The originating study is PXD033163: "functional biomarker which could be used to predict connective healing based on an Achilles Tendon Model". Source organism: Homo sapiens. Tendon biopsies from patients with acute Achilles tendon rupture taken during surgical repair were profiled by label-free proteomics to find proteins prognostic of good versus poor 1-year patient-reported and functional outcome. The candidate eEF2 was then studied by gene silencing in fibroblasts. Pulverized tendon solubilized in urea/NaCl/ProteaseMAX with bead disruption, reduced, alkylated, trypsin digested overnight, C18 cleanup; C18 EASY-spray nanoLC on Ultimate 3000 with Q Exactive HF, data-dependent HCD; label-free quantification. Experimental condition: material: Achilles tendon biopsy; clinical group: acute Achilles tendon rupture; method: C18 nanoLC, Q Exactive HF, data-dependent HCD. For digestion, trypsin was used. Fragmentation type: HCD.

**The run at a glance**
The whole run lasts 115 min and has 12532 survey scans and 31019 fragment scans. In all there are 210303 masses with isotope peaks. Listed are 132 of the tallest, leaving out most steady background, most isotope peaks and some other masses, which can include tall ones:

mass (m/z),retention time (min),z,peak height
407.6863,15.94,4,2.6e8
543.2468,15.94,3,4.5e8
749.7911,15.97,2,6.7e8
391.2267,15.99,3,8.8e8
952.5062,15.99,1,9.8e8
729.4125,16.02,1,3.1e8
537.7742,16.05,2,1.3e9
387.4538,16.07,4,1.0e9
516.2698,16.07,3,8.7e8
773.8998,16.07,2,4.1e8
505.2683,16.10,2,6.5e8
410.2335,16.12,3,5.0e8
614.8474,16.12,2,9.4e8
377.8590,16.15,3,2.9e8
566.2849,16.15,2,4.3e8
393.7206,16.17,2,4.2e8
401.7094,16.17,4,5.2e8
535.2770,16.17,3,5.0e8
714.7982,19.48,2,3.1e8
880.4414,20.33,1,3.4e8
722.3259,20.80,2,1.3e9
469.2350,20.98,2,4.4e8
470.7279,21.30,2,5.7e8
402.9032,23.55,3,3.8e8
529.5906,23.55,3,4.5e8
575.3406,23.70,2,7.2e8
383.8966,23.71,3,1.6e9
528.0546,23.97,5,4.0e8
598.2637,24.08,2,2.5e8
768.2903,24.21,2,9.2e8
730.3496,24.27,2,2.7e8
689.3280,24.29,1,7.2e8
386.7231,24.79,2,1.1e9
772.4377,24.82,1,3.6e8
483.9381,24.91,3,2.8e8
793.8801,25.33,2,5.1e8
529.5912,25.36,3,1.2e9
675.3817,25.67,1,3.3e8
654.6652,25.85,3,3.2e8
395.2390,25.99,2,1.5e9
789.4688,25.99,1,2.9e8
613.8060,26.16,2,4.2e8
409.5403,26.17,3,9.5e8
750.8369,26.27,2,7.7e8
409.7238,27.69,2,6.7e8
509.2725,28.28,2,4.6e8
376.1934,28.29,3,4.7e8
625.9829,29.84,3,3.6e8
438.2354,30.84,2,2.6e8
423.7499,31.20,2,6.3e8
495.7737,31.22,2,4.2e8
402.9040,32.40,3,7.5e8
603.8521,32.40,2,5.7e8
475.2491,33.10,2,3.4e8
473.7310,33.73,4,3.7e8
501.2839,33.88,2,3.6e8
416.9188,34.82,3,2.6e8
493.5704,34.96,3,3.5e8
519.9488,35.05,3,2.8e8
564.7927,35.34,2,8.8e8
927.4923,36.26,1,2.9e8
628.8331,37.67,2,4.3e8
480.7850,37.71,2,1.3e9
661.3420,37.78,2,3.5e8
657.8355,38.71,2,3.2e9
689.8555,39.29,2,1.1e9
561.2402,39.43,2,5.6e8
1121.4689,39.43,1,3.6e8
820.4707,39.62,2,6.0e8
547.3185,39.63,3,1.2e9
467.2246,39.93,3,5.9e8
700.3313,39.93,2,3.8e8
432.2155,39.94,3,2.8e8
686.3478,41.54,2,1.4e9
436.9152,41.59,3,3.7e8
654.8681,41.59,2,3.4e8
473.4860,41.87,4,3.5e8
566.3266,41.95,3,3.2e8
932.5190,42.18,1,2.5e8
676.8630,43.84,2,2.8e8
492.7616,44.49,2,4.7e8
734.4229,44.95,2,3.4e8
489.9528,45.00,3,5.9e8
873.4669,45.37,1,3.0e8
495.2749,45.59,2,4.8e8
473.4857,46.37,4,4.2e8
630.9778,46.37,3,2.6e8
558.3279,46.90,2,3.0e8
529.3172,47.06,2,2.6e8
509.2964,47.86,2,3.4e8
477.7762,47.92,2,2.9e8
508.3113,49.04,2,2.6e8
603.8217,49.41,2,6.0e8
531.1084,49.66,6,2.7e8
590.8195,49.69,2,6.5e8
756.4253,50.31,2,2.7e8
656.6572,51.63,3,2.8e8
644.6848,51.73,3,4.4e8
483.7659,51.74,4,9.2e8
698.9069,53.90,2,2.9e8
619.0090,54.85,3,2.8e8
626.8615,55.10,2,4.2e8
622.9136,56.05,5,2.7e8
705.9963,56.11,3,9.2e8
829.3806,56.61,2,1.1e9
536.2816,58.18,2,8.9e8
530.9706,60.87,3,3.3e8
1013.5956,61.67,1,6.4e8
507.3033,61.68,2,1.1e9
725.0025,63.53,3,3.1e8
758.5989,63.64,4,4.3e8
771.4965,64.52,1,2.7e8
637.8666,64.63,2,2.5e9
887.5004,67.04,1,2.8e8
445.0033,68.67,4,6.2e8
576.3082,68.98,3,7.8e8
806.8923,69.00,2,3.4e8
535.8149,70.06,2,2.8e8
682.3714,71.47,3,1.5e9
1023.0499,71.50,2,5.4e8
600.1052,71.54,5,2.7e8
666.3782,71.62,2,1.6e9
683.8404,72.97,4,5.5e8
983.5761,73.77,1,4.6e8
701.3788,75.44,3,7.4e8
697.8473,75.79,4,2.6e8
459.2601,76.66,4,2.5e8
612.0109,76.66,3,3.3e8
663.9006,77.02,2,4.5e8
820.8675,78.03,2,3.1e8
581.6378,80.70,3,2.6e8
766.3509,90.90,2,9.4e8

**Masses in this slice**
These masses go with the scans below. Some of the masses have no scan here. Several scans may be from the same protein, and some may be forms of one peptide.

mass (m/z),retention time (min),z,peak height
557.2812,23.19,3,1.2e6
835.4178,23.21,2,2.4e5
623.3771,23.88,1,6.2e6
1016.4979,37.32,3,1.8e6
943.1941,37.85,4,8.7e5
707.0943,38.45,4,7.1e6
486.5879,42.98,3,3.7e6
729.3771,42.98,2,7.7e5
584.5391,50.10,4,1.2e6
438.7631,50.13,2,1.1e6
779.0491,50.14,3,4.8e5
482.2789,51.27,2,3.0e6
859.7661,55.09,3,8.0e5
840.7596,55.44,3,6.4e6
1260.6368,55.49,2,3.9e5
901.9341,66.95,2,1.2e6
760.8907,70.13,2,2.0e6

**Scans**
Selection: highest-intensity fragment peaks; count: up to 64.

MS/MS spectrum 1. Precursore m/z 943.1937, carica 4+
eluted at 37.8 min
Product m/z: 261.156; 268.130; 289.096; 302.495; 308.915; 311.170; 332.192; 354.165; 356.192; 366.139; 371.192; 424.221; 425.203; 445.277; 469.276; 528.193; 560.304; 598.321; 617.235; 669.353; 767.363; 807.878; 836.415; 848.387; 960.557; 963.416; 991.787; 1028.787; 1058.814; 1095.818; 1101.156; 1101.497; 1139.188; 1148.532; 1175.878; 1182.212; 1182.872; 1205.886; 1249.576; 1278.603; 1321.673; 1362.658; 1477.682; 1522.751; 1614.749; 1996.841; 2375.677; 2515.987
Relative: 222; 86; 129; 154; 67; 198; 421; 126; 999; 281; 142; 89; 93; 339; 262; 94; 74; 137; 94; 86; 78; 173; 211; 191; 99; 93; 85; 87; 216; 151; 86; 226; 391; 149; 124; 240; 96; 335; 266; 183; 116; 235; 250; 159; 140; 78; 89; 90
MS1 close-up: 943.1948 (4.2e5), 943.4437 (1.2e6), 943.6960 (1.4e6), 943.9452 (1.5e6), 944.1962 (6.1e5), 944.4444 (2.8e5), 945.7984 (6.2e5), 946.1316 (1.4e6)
Peak labels:
ion	m/z
y2 +NK	261.156
y3 +A	332.192
y4 +I	445.277
y5 +D	560.304
y7 +C(+57.02)Q	848.387
y8 +D	963.416
y10 +GK	1148.532
y11 +T	1249.576
y12 +I	1362.658
y13 +D	1477.682
y14 +H	1614.749
y14(2+)	807.878
y22(2+)	1278.603
y25(3+) +C(+57.02)QE	991.787
y28(3+) +EAQ	1101.156
b3 +(+57.02)-VAQ	356.192
b4 +L	469.276
b5 +E	598.321
b6 +A	669.353
internal-QC(+57.02)	289.096
internal-QLE	371.192
y28(3+) M+1	1101.497
Sequence: (+57.02)-VAQLEAQC(+57.02)QEPC(+57.02)KDTVQIHDITGKDC(+57.02)QDIANK
Confidence: 0.75

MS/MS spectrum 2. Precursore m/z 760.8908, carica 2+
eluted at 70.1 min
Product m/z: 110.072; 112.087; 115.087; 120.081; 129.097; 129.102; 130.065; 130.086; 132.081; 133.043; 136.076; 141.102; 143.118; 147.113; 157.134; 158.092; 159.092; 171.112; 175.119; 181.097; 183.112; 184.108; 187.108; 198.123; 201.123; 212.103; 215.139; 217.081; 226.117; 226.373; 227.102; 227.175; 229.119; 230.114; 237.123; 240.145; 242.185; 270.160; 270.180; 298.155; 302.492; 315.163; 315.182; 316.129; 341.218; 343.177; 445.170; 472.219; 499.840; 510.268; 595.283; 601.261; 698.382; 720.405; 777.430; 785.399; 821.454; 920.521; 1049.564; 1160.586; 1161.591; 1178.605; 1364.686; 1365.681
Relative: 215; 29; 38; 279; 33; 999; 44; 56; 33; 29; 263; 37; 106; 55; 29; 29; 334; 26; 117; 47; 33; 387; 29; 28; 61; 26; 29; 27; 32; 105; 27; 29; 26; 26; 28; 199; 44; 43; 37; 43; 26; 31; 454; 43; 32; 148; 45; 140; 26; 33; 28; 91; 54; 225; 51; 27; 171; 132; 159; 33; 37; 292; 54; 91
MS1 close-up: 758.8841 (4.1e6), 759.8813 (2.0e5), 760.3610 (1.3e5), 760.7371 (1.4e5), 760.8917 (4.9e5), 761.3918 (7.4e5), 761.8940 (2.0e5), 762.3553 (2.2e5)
Peak labels:
ion	m/z
y1 +R	175.119
y4 +TFS	510.268
y6 +PL	720.405
y7 +T	821.454
y8 +V	920.521
y9 +E	1049.564
y10 +E	1178.605
y11 +W	1364.686
b2 +(+57.02)-VW	343.177
b3 +E	472.219
b4 +E	601.261
y1-NH3	158.092
y10-H2O	1160.586
a1	129.102
a2	315.182
internal-VT-H2O	183.112
internal-VT	201.123
internal-LT	215.139
internal-EV	229.119
internal-WE	316.129
internal-WEE	445.170
imm R-NH3	112.087
imm F	120.081
imm W	159.092
y10-H2O M+1	1161.591
Sequence: (+57.02)-VWEEVTPLTFSR
Confidence: 0.85

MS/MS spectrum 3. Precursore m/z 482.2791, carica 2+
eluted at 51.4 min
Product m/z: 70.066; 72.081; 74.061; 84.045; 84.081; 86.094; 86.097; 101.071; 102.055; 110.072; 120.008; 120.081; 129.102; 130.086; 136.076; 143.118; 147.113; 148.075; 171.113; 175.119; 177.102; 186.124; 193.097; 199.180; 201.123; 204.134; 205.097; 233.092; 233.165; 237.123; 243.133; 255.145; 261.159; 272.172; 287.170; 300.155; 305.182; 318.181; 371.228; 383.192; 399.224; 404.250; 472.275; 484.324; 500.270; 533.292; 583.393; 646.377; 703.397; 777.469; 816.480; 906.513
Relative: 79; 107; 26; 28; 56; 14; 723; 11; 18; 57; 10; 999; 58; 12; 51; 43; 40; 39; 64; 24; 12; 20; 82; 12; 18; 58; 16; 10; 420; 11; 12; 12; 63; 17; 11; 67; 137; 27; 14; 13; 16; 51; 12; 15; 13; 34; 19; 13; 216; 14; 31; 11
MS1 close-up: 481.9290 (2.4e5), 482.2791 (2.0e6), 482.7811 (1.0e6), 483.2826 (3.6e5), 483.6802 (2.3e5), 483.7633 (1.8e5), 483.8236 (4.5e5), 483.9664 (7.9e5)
Peak labels:
ion	m/z
y1 +K	147.113
y2 +G	204.134
y3 +T	305.182
y4 +V	404.250
y5 +E	533.292
y6 +L	646.377
y7 +G	703.397
y8 +L	816.480
b2 +FL	261.159
b3 +G	318.181
y1-H2O	129.102
y1-NH3	130.086
y2-H2O	186.124
y3-H2O	287.170
a2	233.165
internal-LG-CO	143.118
internal-LG	171.113
internal-VT	201.123
internal-LE	243.133
internal-GLE	300.155
internal-GLEV	399.224
imm V	72.081
imm T	74.061
imm E-H2O	84.045
imm K-NH3	84.081
imm L/I	86.097
imm E	102.055
imm F	120.081
Sequence: FLGLEVTGK
Confidence: 0.99

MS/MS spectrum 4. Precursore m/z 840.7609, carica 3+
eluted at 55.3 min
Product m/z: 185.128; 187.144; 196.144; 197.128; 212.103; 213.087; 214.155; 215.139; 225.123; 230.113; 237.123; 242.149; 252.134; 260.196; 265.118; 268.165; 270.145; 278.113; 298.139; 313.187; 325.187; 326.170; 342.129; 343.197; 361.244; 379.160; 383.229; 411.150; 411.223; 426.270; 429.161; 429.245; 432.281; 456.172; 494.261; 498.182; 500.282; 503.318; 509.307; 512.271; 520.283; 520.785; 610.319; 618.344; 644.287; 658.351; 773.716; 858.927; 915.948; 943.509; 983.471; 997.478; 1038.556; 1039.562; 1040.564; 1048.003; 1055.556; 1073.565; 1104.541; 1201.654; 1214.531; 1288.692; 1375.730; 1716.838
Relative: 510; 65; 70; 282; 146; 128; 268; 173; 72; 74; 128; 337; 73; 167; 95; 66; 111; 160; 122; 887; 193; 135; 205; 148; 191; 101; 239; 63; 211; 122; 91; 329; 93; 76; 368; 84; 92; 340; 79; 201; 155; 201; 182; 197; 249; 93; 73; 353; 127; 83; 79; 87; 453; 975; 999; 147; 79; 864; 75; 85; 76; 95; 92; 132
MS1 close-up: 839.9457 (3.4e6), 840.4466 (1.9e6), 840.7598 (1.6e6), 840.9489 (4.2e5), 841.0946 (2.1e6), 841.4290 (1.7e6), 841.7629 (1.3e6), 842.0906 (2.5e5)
Peak labels:
ion	m/z
y2 +LK	260.196
y3 +T	361.244
y4 +A	432.281
y5 +A	503.318
y6 +D	618.344
y10	1073.565
y11 +K	1201.654
y12 +S	1288.692
y13 +S	1375.730
y16 +PDE	1716.838
y16(2+)	858.927
y17(2+) +N	915.948
y18(2+) +Y	997.478
y19(2+) +T	1048.003
y20(2+) +L	1104.541
b2 +AI	185.128
b3 +Q	313.187
b4 +L	426.270
y10-H2O	1055.556
b5-H2O	509.307
internal-QLT-H2O	325.187
internal-PDE	342.129
internal-QLT	343.197
internal-TYN	379.160
internal-PDES	429.161
internal-NPDE	456.172
internal-PDESSK	644.287
Sequence: AIQLTYNPDESSKPNMIDAATLK
Confidence: 0.99

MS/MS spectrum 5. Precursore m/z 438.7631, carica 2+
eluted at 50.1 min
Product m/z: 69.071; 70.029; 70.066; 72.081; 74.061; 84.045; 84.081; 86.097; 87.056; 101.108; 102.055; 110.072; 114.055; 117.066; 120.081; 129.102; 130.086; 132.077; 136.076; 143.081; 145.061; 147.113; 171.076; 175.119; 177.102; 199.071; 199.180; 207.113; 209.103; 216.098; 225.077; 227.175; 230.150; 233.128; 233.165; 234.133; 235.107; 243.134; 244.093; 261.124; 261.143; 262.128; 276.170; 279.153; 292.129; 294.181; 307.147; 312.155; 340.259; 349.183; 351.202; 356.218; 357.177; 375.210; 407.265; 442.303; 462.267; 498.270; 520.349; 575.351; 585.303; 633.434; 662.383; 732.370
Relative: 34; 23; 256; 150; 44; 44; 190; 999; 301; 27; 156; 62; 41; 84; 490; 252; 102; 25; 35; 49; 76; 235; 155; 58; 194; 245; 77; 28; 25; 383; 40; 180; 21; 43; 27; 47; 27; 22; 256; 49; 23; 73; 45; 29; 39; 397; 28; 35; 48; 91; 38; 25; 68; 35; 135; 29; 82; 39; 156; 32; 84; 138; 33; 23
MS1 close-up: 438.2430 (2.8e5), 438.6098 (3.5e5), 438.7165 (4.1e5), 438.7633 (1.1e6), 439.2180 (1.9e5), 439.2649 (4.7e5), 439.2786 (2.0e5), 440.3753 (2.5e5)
Peak labels:
ion	m/z
y1 +K	147.113
y2 +F	294.181
y3 +I	407.265
y4 +L	520.349
y5 +I	633.434
b2 +(+57.02)-GE	244.093
b3 +I	357.177
y1-H2O	129.102
y1-NH3	130.086
y2-H2O	276.170
a1	87.056
a2	216.098
internal-IL-CO	199.180
internal-IL	227.175
internal-EI	243.134
internal-ILI	340.259
internal-EIL	356.218
imm E-H2O	84.045
imm K-NH3	84.081
imm L/I	86.097
imm K	101.108
imm E	102.055
imm F	120.081
Sequence: (+57.02)-GEILIFK
Confidence: 0.70

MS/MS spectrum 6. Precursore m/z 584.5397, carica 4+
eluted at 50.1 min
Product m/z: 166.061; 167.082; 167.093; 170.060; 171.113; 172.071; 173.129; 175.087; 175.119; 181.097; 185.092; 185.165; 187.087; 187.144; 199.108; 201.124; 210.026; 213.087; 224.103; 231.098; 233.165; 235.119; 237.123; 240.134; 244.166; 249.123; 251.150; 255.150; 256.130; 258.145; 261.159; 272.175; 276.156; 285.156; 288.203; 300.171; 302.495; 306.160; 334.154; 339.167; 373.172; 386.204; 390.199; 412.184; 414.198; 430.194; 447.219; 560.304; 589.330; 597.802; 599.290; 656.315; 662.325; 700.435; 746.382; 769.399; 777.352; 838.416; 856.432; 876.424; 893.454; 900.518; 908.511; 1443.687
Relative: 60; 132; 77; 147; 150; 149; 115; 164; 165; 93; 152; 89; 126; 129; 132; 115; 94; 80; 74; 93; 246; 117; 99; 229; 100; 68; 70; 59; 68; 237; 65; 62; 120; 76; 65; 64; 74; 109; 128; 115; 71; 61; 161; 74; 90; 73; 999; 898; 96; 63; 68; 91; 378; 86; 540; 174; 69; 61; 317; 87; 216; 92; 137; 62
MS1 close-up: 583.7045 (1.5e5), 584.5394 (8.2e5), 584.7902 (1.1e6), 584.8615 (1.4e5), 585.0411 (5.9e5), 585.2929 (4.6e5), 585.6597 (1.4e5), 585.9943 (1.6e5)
Peak labels:
ion	m/z
y2 +EK	276.156
y3 +N	390.199
y4 +G	447.219
y5 +L	560.304
y6 +W	746.382
y7 +F	893.454
b2 +KE	258.145
b6	656.315
b7 +L	769.399
b8 +S	856.432
y3-NH3	373.172
y3-NH3(2+)	187.087
y4-NH3	430.194
y7-NH3	876.424
b2-H2O	240.134
b8-H2O	838.416
b12-H2O(2+)	597.802
internal-SP-H2O	167.082
internal-LG	171.113
internal-GN	172.071
internal-LS-CO	173.129
internal-PT-H2O	181.097
internal-SP	185.092
internal-PT	199.108
internal-LS	201.124
internal-TE-H2O	213.087
internal-TE	231.098
internal-HL	251.150
internal-PTG	256.130
internal-WL-CO	272.175
internal-LGN	285.156
internal-WL	300.171
internal-FW-CO	306.160
internal-FW	334.154
internal-LGNE	414.198
Sequence: KEGFGHLSPTGTTEFWLGNEK
Confidence: 0.99

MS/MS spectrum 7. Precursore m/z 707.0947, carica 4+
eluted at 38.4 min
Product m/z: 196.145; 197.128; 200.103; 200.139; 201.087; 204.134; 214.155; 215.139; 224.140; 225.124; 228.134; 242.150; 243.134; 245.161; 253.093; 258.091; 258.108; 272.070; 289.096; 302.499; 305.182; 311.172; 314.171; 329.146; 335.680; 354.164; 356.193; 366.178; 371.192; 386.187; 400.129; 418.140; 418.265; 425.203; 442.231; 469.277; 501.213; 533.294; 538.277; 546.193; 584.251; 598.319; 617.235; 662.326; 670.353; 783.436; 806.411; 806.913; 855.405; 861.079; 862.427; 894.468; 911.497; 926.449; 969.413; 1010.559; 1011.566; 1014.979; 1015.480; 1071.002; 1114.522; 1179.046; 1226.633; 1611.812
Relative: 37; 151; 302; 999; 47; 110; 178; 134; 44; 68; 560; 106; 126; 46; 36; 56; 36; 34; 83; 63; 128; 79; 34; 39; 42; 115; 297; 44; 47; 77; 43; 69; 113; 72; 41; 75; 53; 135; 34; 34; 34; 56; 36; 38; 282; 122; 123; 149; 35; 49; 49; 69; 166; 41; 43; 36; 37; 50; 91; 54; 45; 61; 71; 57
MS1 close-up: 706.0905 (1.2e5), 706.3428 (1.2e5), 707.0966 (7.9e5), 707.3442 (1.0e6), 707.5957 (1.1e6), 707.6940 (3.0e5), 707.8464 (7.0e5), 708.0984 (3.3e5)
Peak labels:
ion	m/z
y2 +GK	204.134
y3 +T	305.182
y4 +I	418.265
y5 +D	533.294
y6 +H	670.353
y6(2+)	335.680
y7 +I	783.436
y8 +Q	911.497
y9 +V	1010.559
y11 +DT	1226.633
y14 +PC(+57.02)K	1611.812
y14(2+)	806.411
y17(2+) +C(+57.02)QE	1014.979
y19(2+) +AQ	1114.522
y20(2+) +E	1179.046
b2 +(+57.02)-VA	228.134
b3 +Q	356.193
b4 +L	469.277
b5 +E	598.319
y8-NH3	894.468
y15-NH3(2+)	862.427
y16-NH3(2+)	926.449
a2	200.139
internal-IT-H2O	197.128
internal-AQ	200.103
internal-EA	201.087
internal-QL-CO	214.155
internal-IT	215.139
internal-LE-H2O	225.124
internal-QL	242.150
internal-LE	243.134
internal-HD	253.093
internal-PC(+57.02)	258.091
internal-QE	258.108
internal-QC(+57.02)	289.096
internal-LEA	314.171
internal-EAQ	329.146
internal-IHD	366.178
internal-QLE	371.192
internal-PC(+57.02)K	386.187
internal-C(+57.02)QE-H2O	400.129
internal-C(+57.02)QE	418.140
internal-AQLE	442.231
internal-PC(+57.02)KD	501.213
y14(2+) M+1	806.913
y9 M+1	1011.566
y17(2+) M+1	1015.480
Sequence: (+57.02)-VAQLEAQC(+57.02)QEPC(+57.02)KDTVQIHDITGK
Confidence: 0.70

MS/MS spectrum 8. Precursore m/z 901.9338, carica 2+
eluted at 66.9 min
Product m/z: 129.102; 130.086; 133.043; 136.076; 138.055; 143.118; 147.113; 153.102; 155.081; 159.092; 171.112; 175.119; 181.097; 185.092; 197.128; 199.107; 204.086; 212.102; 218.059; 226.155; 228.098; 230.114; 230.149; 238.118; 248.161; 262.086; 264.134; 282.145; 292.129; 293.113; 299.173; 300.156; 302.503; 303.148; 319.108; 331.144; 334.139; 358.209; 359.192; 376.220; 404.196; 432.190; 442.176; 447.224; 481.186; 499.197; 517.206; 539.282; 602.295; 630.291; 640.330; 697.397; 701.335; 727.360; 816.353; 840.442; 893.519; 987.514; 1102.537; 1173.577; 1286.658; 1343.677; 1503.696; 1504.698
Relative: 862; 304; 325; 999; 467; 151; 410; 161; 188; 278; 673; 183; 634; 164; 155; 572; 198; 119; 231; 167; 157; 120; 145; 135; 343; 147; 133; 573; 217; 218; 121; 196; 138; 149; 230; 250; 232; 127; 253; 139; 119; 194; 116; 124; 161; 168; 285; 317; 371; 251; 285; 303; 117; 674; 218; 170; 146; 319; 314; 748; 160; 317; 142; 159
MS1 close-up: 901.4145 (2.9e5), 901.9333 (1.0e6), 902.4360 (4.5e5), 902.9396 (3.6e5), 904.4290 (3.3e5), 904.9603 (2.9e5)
Peak labels:
ion	m/z
y1 +K	147.113
y2 +T	248.161
y3 +Q	376.220
y4 +Y	539.282
y5 +T	640.330
y6 +S	727.360
y7 +L	840.442
y8 +F	987.514
y9 +D	1102.537
y10 +A	1173.577
y11 +I	1286.658
y12 +G	1343.677
y13 +C(+57.02)	1503.696
b2 +PT	199.107
b3 +T	300.156
b5 +C(+57.02)G	517.206
b6 +I	630.291
b7 +A	701.335
b8 +D	816.353
y1-H2O	129.102
y1-NH3	130.086
y2-H2O	230.149
y3-H2O	358.209
y3-NH3	359.192
b2-H2O	181.097
b3-H2O	282.145
b4-H2O	442.176
b5-H2O	499.197
a2	171.112
a6	602.295
internal-QT-H2O	212.102
internal-C(+57.02)G	218.059
internal-QT	230.114
internal-TC(+57.02)	262.086
internal-YQ-CO	264.134
internal-YQ	292.129
internal-TC(+57.02)G	319.108
internal-C(+57.02)GI	331.144
internal-ADF	334.139
internal-TC(+57.02)GI	432.190
internal-IADF	447.224
imm C(cam)	133.043
imm Y	136.076
y13 M+1	1504.698
Sequence: PTTC(+57.02)GIADFLSTYQTK
Confidence: 0.99

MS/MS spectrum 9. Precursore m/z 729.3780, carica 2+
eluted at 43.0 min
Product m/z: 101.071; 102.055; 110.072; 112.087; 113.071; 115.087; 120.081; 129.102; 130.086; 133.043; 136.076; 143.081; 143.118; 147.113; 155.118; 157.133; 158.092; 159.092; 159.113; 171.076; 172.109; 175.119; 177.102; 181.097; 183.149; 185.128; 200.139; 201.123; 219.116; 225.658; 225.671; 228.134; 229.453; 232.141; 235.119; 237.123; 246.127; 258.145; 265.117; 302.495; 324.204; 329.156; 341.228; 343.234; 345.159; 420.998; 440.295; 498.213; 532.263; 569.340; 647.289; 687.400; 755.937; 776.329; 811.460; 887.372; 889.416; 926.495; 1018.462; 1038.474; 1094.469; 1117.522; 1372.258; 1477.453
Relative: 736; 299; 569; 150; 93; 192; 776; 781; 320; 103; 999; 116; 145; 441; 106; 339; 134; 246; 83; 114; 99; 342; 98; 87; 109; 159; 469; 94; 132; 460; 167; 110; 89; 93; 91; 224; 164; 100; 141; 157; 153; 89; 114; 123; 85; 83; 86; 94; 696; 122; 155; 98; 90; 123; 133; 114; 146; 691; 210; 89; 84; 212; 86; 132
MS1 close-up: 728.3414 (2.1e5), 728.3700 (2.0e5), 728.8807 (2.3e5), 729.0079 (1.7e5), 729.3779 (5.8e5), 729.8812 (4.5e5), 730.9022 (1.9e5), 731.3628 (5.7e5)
Peak labels:
ion	m/z
y1 +R	175.119
y2 +G	232.141
y4 +WN	532.263
y5 +D	647.289
y6 +E	776.329
y7 +L	889.416
y8 +E	1018.462
y9 +V	1117.522
b2 +AL	185.128
b3 +R	341.228
b4 +V	440.295
b5 +E	569.340
b7 +LE	811.460
b8 +D	926.495
y1-NH3	158.092
y3-NH3	329.156
b3-NH3	324.204
a2	157.133
imm E	102.055
imm R-NH3	112.087
imm W	159.092
Sequence: ALRVELEDWNGR
Confidence: 0.99

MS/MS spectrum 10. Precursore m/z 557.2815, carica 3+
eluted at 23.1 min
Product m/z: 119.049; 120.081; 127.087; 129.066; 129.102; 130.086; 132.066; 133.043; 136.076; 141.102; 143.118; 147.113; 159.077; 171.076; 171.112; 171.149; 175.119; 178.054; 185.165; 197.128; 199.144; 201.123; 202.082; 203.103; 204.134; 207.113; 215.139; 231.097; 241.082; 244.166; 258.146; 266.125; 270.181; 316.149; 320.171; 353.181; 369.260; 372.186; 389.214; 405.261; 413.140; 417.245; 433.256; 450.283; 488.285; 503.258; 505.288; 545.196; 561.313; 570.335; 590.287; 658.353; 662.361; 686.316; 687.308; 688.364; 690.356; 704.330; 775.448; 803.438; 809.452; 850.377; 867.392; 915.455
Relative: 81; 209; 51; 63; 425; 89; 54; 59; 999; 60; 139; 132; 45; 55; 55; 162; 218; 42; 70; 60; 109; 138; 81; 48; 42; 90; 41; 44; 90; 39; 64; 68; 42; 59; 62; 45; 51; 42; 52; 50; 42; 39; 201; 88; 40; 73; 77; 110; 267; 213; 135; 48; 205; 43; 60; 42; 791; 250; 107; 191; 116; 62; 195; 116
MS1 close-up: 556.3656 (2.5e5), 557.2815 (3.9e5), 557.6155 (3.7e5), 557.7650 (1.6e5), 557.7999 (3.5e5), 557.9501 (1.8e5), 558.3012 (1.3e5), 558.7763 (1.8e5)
Peak labels:
ion	m/z
y1 +K	147.113
y3 +NQ	389.214
y4 +N	503.258
y5 +S	590.287
y6 +N	704.330
y7 +Y	867.392
b2 +RY	320.171
b3 +L	433.256
b4 +Q	561.313
b5 +E	690.356
b6 +I	803.438
y1-H2O	129.102
y1-NH3	130.086
y2-NH3	258.146
y3-NH3	372.186
y6-H2O	686.316
y6-NH3	687.308
a3	405.261
a5	662.361
a6	775.448
internal-NS	202.082
imm Y	136.076
Sequence: RYLQEIYNSNNQK
Confidence: 0.99

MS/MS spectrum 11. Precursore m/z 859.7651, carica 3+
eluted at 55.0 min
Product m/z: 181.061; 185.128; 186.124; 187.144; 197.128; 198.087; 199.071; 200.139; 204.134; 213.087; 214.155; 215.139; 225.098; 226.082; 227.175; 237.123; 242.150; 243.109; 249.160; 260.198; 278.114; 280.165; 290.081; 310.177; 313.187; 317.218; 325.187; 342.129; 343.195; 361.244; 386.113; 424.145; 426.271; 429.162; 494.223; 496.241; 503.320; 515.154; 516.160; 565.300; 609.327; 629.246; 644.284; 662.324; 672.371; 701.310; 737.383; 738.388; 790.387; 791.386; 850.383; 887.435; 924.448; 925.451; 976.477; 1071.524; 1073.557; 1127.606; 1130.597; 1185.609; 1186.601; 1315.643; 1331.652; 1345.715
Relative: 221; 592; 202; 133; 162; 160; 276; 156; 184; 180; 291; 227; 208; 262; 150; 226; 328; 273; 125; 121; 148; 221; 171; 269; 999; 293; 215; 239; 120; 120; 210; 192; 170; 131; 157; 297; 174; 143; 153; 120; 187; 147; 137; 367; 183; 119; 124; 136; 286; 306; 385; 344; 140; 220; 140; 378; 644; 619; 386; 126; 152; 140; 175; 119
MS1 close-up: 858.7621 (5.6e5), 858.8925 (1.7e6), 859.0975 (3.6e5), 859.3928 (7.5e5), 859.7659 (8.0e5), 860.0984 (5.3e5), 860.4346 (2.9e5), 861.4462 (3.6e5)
Peak labels:
ion	m/z
y2 +LK	260.198
y3 +T	361.244
y5 +AA	503.320
y10	1130.597
y12 +SK	1345.715
y16(2+)	887.435
b2 +AI	185.128
b3 +Q	313.187
b4 +L	426.271
b6-H2O	672.371
internal-QLT-H2O	325.187
internal-PDE	342.129
internal-QLT	343.195
internal-PDES	429.162
internal-PDESSK	644.284
Sequence: AIQLTYNPDESSKPNM(+57.02)IDAATLK
Confidence: 0.15
Other candidates: AIQLTYNPDESSK(+57.02)PNMIDAATLK (prob. 0.15); AIQLTYNPDESSKPNMID(+57.02)AATLK (prob. 0.05)

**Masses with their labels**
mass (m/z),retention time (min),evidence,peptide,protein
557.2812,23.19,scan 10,RYLQEIYNSNNQK,FGG
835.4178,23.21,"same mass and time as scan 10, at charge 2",RYLQEIYNSNNQK,FGG
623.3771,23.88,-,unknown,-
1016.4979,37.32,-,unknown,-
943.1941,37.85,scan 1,(+57.02)-VAQLEAQC(+57.02)QEPC(+57.02)KDTVQIHDITGKDC(+57.02)QDIANK (uncertain),"FGG, if the peptide is right"
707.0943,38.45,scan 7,(+57.02)-VAQLEAQC(+57.02)QEPC(+57.02)KDTVQIHDITGK (uncertain),"FGG, if the peptide is right"
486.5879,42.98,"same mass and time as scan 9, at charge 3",ALRVELEDWNGR,FGG
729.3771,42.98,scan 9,ALRVELEDWNGR,FGG
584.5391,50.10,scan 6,KEGFGHLSPTGTTEFWLGNEK,FGG
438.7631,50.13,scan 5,(+57.02)-GEILIFK (uncertain),"MMP3, if the peptide is right"
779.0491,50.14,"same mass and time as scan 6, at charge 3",KEGFGHLSPTGTTEFWLGNEK,FGG
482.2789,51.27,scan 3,FLGLEVTGK,MMP3 (or a close relative)
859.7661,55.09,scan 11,AIQLTYNPDESSKPNM(+57.02)IDAATLK (only a guess),"FGG, if the peptide is right"
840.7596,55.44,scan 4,AIQLTYNPDESSKPNMIDAATLK,FGG
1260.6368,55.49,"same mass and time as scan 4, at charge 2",AIQLTYNPDESSKPNMIDAATLK,FGG
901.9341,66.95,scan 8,PTTC(+57.02)GIADFLSTYQTK,FGG
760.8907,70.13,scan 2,(+57.02)-VWEEVTPLTFSR,MMP3 (or a close relative)

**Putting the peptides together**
- Scans 2 and 3: 2 peptides of Stromelysin-1 (MMP3, P08254). These scans cover residues 70-78 and 140-151 of its 477 residues. Each could also come from a close relative. Scan 5 may belong here too.
- Scans 4, 6, 8, 9 and 10: 5 peptides of Fibrinogen gamma chain (FGG, P02679). These scans cover residues 46-61, 89-111, 134-146, 238-258 and 271-282 of its 453 residues. Scans 1, 7 and 11 may belong here too.